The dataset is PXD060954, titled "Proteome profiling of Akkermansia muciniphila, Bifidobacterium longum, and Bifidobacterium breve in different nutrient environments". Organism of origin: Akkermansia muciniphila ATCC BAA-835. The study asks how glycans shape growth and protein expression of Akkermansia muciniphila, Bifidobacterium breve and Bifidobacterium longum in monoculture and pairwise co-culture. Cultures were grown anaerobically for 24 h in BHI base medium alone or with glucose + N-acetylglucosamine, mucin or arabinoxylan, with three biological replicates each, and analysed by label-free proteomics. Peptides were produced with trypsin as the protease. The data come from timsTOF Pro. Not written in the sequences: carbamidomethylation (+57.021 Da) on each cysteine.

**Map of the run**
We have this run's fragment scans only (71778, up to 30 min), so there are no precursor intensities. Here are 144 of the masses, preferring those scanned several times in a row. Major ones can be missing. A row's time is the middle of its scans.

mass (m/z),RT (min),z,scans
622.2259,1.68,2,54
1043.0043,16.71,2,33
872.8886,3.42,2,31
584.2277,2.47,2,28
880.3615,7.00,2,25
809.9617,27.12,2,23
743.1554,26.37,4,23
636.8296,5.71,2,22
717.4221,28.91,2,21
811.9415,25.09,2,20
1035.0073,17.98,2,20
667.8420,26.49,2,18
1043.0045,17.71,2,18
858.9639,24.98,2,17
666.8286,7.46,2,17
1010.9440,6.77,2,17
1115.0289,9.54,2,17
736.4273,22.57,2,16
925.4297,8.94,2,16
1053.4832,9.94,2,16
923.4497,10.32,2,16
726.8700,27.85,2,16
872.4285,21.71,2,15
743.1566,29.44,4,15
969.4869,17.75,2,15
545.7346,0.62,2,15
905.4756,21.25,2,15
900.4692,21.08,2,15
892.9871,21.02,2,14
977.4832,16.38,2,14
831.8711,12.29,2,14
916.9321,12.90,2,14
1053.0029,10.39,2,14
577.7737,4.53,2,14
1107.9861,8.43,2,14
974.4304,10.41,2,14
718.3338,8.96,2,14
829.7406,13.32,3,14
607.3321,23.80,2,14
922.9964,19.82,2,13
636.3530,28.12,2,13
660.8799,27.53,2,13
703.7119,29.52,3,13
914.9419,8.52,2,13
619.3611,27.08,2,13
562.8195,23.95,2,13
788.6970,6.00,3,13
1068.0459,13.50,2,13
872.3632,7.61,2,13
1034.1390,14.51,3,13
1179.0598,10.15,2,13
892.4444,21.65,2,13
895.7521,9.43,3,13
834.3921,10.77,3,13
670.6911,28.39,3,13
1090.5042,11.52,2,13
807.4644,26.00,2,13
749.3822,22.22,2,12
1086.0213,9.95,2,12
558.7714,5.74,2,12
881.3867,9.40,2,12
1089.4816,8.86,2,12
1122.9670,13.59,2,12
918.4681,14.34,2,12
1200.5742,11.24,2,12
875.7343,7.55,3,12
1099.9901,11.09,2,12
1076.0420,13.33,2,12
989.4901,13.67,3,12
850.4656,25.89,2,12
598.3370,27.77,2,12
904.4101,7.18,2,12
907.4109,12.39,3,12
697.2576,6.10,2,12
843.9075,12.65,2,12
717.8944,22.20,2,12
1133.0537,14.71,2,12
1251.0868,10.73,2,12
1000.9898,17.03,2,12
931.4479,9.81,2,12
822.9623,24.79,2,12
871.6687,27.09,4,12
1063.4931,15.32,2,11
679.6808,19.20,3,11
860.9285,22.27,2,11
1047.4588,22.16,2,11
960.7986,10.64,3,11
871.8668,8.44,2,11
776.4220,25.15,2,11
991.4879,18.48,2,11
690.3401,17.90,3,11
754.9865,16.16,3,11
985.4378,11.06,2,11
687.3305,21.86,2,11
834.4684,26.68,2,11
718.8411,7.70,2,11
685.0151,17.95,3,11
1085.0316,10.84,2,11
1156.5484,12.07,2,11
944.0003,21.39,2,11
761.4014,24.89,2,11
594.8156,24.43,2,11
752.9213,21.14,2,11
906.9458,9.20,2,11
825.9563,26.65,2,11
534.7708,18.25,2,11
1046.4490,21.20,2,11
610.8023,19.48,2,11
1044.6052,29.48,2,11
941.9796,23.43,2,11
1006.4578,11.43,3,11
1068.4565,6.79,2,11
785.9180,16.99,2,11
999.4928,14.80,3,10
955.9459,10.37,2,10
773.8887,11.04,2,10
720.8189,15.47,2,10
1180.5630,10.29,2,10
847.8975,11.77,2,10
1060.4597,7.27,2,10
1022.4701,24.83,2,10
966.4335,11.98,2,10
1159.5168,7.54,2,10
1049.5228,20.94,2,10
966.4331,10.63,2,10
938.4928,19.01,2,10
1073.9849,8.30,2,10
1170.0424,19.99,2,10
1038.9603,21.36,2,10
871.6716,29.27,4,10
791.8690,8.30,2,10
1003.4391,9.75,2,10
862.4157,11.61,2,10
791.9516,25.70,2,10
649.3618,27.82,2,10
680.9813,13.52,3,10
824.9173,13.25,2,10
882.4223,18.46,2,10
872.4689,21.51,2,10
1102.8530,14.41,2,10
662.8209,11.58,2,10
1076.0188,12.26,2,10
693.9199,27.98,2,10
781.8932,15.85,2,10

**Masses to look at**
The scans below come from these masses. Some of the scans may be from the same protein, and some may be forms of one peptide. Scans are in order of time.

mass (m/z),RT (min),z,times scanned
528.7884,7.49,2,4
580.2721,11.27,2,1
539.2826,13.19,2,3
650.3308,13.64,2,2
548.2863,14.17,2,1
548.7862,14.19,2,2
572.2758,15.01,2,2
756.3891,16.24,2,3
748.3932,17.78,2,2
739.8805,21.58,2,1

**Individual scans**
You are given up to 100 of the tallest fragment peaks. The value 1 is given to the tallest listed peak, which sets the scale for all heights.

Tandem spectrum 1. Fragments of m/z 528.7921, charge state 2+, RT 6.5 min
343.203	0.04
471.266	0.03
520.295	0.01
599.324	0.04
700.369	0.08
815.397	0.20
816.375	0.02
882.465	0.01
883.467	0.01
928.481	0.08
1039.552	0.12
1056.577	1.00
Peak identities:
471.266	y(4)
599.324	y(5)
700.369	y(6)
815.397	y(7)
882.465	b(8)
883.467	b(8)+i
928.481	y(8)
1056.577	parent
Leading candidate: KLDTQQPAR
Match confidence: 0.99

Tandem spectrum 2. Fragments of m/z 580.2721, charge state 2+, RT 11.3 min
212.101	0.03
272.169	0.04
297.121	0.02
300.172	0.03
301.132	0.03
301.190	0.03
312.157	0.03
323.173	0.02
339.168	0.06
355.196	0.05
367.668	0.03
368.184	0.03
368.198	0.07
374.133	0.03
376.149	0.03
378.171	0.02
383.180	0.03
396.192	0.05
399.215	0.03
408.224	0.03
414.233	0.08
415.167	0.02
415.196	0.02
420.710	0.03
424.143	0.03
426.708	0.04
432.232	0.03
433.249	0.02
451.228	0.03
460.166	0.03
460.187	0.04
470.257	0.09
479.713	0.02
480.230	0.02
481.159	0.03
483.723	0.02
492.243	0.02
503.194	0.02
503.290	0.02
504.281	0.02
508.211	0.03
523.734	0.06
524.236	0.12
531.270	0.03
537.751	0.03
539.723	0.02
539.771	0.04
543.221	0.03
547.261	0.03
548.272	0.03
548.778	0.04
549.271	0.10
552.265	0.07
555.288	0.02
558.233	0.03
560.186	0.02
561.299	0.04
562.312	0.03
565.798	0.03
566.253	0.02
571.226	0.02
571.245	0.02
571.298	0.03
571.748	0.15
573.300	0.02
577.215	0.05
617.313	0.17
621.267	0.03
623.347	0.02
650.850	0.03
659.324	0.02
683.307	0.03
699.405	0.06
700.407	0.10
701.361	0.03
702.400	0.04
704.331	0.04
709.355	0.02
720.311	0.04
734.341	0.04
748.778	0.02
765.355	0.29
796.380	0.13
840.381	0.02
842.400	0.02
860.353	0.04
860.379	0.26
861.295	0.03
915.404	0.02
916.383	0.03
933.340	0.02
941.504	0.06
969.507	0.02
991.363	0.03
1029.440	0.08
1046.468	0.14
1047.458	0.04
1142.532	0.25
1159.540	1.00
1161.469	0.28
Peak identities:
300.172	b(2)
355.196	y(3)-H2O
415.196	b(3)
470.257	y(4)
523.734	y(8)(2+)
548.272	parent-CH4SO(2+)
796.380	y(7)-CH4SO
860.379	y(7)
916.383	b(7)
1029.440	y(8)-NH3
1046.468	y(8)
1159.540	parent
Leading candidate: IWDQM[Oxidation]PEPK
Match confidence: 0.90

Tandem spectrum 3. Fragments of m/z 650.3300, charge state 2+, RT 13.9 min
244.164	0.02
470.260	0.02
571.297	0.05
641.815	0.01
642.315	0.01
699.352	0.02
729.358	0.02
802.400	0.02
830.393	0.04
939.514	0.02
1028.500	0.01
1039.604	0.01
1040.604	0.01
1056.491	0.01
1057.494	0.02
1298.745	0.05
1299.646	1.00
Peak identities:
244.164	y(2)
470.260	y(4)
571.297	b(4)
641.815	parent-NH3(2+)
642.315	parent-NH3(2+)+i
699.352	b(5)
729.358	y(6)
802.400	a(6)
830.393	b(6)
1028.500	a(8)
1056.491	b(8)
1299.646	parent
Leading candidate: RIWDQMPEPK
Match confidence: 0.90

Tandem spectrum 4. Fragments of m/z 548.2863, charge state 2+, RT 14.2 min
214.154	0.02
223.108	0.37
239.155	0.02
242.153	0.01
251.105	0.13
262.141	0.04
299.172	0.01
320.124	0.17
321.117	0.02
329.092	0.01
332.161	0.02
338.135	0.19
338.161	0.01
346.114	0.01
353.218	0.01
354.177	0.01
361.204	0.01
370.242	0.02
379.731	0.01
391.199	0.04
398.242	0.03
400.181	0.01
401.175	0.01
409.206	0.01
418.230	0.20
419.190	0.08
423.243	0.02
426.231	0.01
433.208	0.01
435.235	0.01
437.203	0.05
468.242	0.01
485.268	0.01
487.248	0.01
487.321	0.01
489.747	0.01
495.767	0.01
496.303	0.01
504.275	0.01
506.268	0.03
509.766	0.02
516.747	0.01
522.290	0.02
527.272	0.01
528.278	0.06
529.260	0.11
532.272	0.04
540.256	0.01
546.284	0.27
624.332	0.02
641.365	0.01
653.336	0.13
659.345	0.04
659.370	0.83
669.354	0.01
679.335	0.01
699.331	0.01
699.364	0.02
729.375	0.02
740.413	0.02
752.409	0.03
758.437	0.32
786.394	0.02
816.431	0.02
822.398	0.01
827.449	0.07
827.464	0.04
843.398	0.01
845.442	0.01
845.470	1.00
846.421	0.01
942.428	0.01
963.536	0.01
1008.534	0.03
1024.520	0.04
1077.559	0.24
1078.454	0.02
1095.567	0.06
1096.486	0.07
Peak identities:
223.108	a(2)
251.105	b(2)
262.141	y(2)
299.172	internal LQG
320.124	b(3)-H2O
338.135	b(3)
361.204	y(3)
379.731	y(7)(2+)
398.242	internal VLQG
400.181	internal QGVD
409.206	a(4)
418.230	y(4)
419.190	b(4)-H2O
423.243	y(8)(2+)
437.203	b(4)
495.767	y(9)-H2O(2+)
528.278	y(5)-H2O
529.260	y(5)-NH3
532.272	b(5)-H2O
546.284	y(5)
641.365	y(6)-H2O
659.370	y(6)
758.437	y(7)
816.431	b(8)-H2O
827.464	y(8)-H2O
845.470	y(8)
1008.534	y(9)
1095.567	parent
Leading candidate: SYSVLQGVDK
Match confidence: 0.99

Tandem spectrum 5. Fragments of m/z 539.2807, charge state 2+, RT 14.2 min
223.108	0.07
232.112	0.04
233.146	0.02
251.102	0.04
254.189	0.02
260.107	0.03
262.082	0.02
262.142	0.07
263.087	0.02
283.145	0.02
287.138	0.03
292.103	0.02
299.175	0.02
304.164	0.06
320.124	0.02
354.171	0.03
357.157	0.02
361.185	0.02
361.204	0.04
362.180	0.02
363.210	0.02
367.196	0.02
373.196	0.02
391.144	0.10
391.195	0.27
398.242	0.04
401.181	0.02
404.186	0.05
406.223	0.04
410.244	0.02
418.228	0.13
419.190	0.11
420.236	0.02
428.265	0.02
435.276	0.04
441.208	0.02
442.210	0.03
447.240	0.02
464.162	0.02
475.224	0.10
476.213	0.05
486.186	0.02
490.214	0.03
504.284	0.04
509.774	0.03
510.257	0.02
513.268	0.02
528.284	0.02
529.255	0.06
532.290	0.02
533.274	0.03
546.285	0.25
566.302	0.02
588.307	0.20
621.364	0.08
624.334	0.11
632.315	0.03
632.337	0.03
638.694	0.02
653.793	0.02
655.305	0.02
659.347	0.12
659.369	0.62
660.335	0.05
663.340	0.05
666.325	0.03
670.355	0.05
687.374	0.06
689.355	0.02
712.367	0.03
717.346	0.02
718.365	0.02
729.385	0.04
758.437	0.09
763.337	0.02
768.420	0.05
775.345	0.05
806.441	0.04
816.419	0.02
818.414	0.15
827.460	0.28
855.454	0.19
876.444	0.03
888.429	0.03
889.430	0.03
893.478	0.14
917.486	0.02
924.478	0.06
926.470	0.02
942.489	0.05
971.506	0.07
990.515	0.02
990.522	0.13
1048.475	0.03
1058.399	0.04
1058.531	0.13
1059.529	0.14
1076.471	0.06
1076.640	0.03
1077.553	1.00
Compared with scan 4, this peptide measures about 18.01 Da lighter. Recurring here: scan 4's b(2), y(2), y(3), y(4), y(5), y(6) and y(7). Moved by the same mass: scan 4's b(3) to 320.124, b(4) to 419.190, y(8) to 827.460, y(9) to 990.522.
Peak identities:
223.108	a(2)
251.102	b(2)
262.142	y(2)
320.124	b(3)
361.204	y(3)
391.195	a(4)
401.181	b(4)-H2O
418.228	y(4)
419.190	b(4)
528.284	y(5)-H2O
529.255	y(5)-NH3
546.285	y(5)
632.337	a(6)
659.369	y(6)
660.335	b(6)
689.355	a(7)
717.346	b(7)
758.437	y(7)
816.419	b(8)
827.460	y(8)
990.522	y(9)
1077.553	parent
Leading candidate: SYS[Dehydrated]VLQGVDK
Match confidence: 0.90

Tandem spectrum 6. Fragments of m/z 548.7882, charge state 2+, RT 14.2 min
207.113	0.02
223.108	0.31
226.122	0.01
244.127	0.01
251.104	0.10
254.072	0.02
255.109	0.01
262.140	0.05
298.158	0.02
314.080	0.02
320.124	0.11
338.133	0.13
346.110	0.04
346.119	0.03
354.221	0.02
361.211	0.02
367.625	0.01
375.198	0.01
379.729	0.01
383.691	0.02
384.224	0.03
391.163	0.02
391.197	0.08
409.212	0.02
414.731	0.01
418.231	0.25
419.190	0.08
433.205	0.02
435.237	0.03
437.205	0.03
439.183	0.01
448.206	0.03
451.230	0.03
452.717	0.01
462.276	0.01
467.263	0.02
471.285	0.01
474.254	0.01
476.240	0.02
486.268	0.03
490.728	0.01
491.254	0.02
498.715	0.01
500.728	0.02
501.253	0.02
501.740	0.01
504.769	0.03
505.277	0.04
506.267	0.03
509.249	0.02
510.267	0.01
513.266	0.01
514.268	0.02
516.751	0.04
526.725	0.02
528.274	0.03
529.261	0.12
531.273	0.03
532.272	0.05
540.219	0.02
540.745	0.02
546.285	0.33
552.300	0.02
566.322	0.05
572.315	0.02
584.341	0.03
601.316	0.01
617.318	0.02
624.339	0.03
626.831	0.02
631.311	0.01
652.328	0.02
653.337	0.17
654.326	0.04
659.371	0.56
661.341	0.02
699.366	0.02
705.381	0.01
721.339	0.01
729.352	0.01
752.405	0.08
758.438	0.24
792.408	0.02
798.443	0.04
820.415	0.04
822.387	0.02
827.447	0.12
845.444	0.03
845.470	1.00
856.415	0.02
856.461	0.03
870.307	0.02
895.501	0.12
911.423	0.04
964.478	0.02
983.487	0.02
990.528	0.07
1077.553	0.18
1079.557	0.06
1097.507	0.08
Peak identities:
223.108	a(2)
244.127	y(2)-H2O
251.104	b(2)
262.140	y(2)
320.124	b(3)-H2O
338.133	b(3)
361.211	y(3)
379.729	y(7)(2+)
414.731	y(8)-NH3(2+)
418.231	y(4)
419.190	b(4)-H2O
437.205	b(4)
504.769	y(9)(2+)
528.274	y(5)-H2O
529.261	y(5)-NH3
532.272	b(5)-H2O
546.285	y(5)
659.371	y(6)
758.438	y(7)
827.447	y(8)-H2O
845.470	y(8)
990.528	y(9)-H2O
Leading candidate: SYSVLQGVDK at M+1
Match confidence: 0.99

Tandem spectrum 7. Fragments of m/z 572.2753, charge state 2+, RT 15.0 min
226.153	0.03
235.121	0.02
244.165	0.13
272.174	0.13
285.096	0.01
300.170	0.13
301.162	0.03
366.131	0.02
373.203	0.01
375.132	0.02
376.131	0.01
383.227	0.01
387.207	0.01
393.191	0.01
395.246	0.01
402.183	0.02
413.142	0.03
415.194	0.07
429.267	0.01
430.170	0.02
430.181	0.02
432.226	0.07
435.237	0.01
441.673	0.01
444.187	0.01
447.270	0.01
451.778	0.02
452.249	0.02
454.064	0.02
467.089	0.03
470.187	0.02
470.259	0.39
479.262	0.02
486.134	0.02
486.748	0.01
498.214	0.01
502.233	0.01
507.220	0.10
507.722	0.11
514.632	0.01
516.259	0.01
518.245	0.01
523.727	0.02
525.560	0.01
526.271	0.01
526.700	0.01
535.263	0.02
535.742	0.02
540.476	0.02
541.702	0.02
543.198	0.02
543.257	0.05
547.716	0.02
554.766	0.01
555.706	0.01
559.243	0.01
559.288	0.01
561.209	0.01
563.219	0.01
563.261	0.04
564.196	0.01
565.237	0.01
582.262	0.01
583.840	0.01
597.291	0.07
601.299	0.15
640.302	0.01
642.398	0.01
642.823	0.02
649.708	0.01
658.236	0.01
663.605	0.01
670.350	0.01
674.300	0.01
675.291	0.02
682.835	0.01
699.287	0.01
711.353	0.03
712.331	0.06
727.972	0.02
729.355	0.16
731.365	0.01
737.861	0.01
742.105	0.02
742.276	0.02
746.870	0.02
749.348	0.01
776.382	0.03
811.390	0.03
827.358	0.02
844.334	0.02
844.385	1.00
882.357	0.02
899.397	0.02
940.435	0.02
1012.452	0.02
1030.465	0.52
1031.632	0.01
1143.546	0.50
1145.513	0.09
Compared with scan 2, this peptide measures about 15.99 Da lighter. Shared peaks include scan 2's b(2), b(3) and y(4). Shifted by that mass: scan 2's y(7) to 844.385, y(8) to 1030.465.
Peak identities:
226.153	y(2)-H2O
244.165	y(2)
272.174	a(2)
300.170	b(2)
373.203	y(3)
375.132	internal DQM
415.194	b(3)
430.170	internal WDQ
452.249	y(4)-H2O
470.259	y(4)
507.220	y(8)-NH3(2+)
507.722	y(8)-NH3(2+)+i
543.257	b(4)
561.209	internal WDQM
601.299	y(5)
674.300	b(5)
711.353	y(6)-H2O
712.331	y(6)-NH3
729.355	y(6)
827.358	y(7)-NH3
844.385	y(7)
1012.452	y(8)-H2O
1030.465	y(8)
1143.546	parent
Leading candidate: IWDQMPEPK
Match confidence: 0.99

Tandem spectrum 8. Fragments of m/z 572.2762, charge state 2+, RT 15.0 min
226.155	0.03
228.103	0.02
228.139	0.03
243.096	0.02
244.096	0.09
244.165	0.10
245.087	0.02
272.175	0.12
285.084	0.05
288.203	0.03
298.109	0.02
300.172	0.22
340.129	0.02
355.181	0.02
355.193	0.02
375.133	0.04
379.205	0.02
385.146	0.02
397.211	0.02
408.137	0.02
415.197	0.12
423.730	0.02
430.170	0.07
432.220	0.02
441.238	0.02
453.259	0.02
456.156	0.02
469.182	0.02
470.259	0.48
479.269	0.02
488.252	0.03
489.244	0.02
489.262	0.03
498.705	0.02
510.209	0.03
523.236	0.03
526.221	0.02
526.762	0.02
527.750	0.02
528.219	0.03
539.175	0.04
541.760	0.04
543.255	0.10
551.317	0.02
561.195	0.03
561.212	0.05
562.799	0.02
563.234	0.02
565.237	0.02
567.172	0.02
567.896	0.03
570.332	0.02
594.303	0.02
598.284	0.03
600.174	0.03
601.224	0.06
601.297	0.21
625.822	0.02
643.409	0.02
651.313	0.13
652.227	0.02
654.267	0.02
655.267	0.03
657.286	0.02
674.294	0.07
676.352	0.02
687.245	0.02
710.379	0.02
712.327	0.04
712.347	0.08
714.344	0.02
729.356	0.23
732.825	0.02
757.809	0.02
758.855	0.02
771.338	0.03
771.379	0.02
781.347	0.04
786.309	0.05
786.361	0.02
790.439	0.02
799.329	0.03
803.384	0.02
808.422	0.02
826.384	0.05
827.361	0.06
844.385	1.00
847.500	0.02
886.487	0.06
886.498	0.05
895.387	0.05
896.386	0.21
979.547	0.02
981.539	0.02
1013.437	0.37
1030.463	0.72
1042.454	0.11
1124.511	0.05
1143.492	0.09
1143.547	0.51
Same precursor as scan 7 and at about the same time. Recurring here: scan 7's b(4), b(5), y(2), y(4), y(5), y(6), y(7) and y(8).
Peak identities:
226.155	y(2)-H2O
244.165	y(2)
272.175	a(2)
300.172	b(2)
355.193	y(3)-H2O
375.133	internal DQM
415.197	b(3)
430.170	internal WDQ
470.259	y(4)
543.255	b(4)
561.212	internal WDQM
601.297	y(5)
674.294	b(5)
712.327	y(6)-NH3
729.356	y(6)
771.338	b(6)
827.361	y(7)-NH3
844.385	y(7)
1013.437	y(8)-NH3
1030.463	y(8)
1143.547	parent
Leading candidate: IWDQMPEPK
Match confidence: 0.99

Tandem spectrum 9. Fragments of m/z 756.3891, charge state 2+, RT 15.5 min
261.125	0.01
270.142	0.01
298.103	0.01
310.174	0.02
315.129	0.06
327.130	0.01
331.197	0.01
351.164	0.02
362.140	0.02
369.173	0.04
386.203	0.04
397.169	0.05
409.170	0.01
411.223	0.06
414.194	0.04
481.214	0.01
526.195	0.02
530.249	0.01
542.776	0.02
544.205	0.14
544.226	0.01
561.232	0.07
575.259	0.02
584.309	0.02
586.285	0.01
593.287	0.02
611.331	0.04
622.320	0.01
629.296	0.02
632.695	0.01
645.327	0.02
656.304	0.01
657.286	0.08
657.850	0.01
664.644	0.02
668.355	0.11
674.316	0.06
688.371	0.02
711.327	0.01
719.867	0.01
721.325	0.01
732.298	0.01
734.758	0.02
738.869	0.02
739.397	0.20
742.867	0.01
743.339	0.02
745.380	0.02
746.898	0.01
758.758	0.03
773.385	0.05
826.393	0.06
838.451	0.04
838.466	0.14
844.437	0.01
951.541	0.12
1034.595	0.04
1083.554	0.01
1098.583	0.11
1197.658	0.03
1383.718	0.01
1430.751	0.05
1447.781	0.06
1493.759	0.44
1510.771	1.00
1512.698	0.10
Peak identities:
298.103	b(3)-NH3
310.174	y(2)
315.129	b(3)
362.140	internal DVM[Oxidation]
386.203	a(4)
397.169	b(4)-NH3
411.223	y(3)
414.194	b(4)
544.205	b(5)-NH3
561.232	b(5)
611.331	y(5)
656.304	b(6)-H2O
657.286	b(6)-NH3
668.355	y(6)
674.316	b(6)
739.397	y(7)
773.385	b(7)
838.466	y(8)
951.541	y(9)
1083.554	b(11)-H2O
1098.583	y(10)
1197.658	y(11)
1383.718	y(13)
Leading candidate: QADVM[Oxidation]IVAGTVTYK
Match confidence: 0.99

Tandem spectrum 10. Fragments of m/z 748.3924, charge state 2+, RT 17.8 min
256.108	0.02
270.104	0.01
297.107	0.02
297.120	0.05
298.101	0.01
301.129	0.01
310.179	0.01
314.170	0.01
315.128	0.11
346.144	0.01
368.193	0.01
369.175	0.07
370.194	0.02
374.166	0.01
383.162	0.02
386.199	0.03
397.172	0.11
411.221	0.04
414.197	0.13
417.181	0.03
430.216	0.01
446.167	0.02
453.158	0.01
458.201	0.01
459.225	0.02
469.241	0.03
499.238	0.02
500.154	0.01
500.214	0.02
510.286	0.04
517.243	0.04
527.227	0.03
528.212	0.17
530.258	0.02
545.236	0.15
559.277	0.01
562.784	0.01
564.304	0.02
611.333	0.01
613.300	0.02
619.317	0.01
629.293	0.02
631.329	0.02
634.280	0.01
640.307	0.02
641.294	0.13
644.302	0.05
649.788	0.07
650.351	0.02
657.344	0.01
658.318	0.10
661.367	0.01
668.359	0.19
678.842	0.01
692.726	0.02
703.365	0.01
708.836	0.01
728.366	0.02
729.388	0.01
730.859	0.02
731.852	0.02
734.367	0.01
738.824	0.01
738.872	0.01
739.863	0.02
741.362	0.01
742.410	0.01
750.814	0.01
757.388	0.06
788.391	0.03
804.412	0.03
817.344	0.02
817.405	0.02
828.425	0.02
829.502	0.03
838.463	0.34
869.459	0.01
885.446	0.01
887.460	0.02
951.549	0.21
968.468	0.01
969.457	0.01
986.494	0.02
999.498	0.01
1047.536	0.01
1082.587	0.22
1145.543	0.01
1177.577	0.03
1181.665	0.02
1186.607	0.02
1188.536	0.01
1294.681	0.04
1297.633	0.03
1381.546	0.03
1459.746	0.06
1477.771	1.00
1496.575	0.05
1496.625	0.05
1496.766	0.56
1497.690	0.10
Compared with scan 9, the neutral mass is about 15.99 Da lighter. The peaks in common include scan 9's b(3), b(4), y(3), y(5), y(6), y(8) and y(9). Moved by the same mass: scan 9's b(5) to 545.236, b(6) to 658.318, b(7) to 757.388, y(10) to 1082.587, y(11) to 1181.665.
Peak identities:
297.120	b(3)-H2O
298.101	b(3)-NH3
315.128	b(3)
346.144	internal DVM
386.199	a(4)
397.172	b(4)-NH3
411.221	y(3)
414.197	b(4)
417.181	internal ADVM
459.225	internal DVMI
510.286	y(4)
517.243	a(5)
527.227	b(5)-H2O
528.212	b(5)-NH3
545.236	b(5)
611.333	y(5)
640.307	b(6)-H2O
641.294	b(6)-NH3
650.351	y(6)-H2O
658.318	b(6)
668.359	y(6)
757.388	b(7)
828.425	b(8)
838.463	y(8)
885.446	b(9)
951.549	y(9)
986.494	b(10)
1082.587	y(10)
1181.665	y(11)
1186.607	b(12)
Leading candidate: QADVMIVAGTVTYK
Match confidence: 0.99

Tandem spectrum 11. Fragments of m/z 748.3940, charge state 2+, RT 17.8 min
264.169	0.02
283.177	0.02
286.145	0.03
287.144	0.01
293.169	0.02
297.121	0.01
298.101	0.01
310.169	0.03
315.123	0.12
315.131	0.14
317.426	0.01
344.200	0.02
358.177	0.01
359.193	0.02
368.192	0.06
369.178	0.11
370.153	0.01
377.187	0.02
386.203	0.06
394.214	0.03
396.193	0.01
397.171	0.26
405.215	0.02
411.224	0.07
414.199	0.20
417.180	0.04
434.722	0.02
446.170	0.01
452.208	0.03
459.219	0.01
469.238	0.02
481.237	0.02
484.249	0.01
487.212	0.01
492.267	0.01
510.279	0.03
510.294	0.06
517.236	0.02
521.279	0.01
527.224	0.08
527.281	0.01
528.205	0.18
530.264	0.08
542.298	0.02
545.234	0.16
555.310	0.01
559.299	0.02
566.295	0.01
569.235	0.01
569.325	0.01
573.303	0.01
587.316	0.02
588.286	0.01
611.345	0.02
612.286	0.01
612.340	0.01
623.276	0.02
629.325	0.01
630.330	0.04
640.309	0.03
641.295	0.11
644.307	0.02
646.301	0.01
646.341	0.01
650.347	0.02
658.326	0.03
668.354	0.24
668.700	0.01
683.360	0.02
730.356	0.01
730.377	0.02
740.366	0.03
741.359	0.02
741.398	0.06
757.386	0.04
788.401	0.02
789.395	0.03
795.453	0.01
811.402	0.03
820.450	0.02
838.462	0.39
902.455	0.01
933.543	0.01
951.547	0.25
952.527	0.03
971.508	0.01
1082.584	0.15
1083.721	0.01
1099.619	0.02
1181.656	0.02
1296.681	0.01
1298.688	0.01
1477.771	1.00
The same precursor as scan 10 and at about the same time. The peaks in common include scan 10's y(3), y(4), y(5), y(6), y(8), y(9), y(10) and y(11).
Peak identities:
297.121	b(3)-H2O
298.101	b(3)-NH3
315.131	b(3)
344.200	internal VMI
359.193	internal GTVT
386.203	a(4)
396.193	b(4)-H2O
397.171	b(4)-NH3
411.224	y(3)
414.199	b(4)
417.180	internal ADVM
510.294	y(4)
527.224	b(5)-H2O
528.205	b(5)-NH3
545.234	b(5)
611.345	y(5)
630.330	a(6)
640.309	b(6)-H2O
641.295	b(6)-NH3
650.347	y(6)-H2O
658.326	b(6)
668.354	y(6)
740.366	b(7)-NH3
757.386	b(7)
811.402	b(8)-NH3
820.450	y(8)-H2O
838.462	y(8)
933.543	y(9)-H2O
951.547	y(9)
1082.584	y(10)
1181.656	y(11)
1296.681	y(12)
Leading candidate: QADVMIVAGTVTYK
Match confidence: 0.99

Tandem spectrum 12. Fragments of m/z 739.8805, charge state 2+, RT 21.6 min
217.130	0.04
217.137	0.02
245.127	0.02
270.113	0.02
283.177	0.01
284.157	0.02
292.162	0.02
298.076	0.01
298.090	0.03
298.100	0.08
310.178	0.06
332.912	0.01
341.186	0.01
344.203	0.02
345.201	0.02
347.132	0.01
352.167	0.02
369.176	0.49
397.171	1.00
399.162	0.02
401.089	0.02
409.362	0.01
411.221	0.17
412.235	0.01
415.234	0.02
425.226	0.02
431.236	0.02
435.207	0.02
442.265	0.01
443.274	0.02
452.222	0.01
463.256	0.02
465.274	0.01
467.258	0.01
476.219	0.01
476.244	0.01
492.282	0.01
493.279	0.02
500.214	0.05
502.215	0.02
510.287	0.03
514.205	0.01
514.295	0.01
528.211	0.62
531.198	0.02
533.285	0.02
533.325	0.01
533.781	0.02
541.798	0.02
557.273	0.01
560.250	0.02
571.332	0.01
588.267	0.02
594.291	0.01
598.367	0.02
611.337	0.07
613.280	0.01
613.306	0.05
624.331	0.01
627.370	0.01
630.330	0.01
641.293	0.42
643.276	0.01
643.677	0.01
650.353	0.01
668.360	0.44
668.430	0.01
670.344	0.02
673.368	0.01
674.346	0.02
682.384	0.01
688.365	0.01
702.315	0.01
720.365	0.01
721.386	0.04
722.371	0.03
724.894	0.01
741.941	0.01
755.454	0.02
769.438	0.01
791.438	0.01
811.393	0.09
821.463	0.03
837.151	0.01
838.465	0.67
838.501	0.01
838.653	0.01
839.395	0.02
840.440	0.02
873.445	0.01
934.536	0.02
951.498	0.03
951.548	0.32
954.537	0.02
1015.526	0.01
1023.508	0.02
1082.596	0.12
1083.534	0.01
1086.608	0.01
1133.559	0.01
Relative to scan 10, the neutral mass is about 17.02 Da lighter. Shared peaks include that scan's y(3), y(4), y(5), y(6), y(8), y(9) and y(10). Moved by the same mass: that scan's b(3) to 298.100, b(4) to 397.171, b(5) to 528.211, b(6) to 641.293, b(8) to 811.393.
Peak identities:
292.162	y(2)-H2O
298.100	b(3)
310.178	y(2)
369.176	a(4)
397.171	b(4)
411.221	y(3)
415.234	internal MIVA
492.282	y(4)-H2O
500.214	a(5)
510.287	y(4)
528.211	b(5)
533.285	y(10)-NH3(2+)
533.781	y(10)-NH3(2+)+i
541.798	y(10)(2+)
611.337	y(5)
641.293	b(6)
650.353	y(6)-H2O
668.360	y(6)
721.386	y(7)-H2O
722.371	y(7)-NH3
811.393	b(8)
838.465	y(8)
951.548	y(9)
1082.596	y(10)
Leading candidate: [Gln->pyro-Glu]-QADVMIVAGTVTYK
Match confidence: 0.99

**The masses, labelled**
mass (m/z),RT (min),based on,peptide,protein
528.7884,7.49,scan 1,KLDTQQPAR,nuoB
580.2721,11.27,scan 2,IWDQM[Oxidation]PEPK,nuoB
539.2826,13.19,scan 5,SYS[Dehydrated]VLQGVDK,nuoB
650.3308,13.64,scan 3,RIWDQMPEPK,nuoB
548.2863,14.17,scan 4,SYSVLQGVDK,nuoB
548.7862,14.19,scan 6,SYSVLQGVDK at M+1,nuoB
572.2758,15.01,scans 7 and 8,IWDQMPEPK,nuoB
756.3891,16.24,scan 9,QADVM[Oxidation]IVAGTVTYK,nuoB
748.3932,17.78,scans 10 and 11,QADVMIVAGTVTYK,nuoB
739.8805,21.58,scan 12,[Gln->pyro-Glu]-QADVMIVAGTVTYK,nuoB

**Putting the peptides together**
- Scans 1, 2, 3, 4, 5, 6, 7, 8, 9, 10, 11 and 12: 5 peptides of NADH-quinone oxidoreductase subunit B (nuoB, B2UPT6). These scans cover residues 78-91, 98-107, 124-133 and 161-169 of its 193 residues.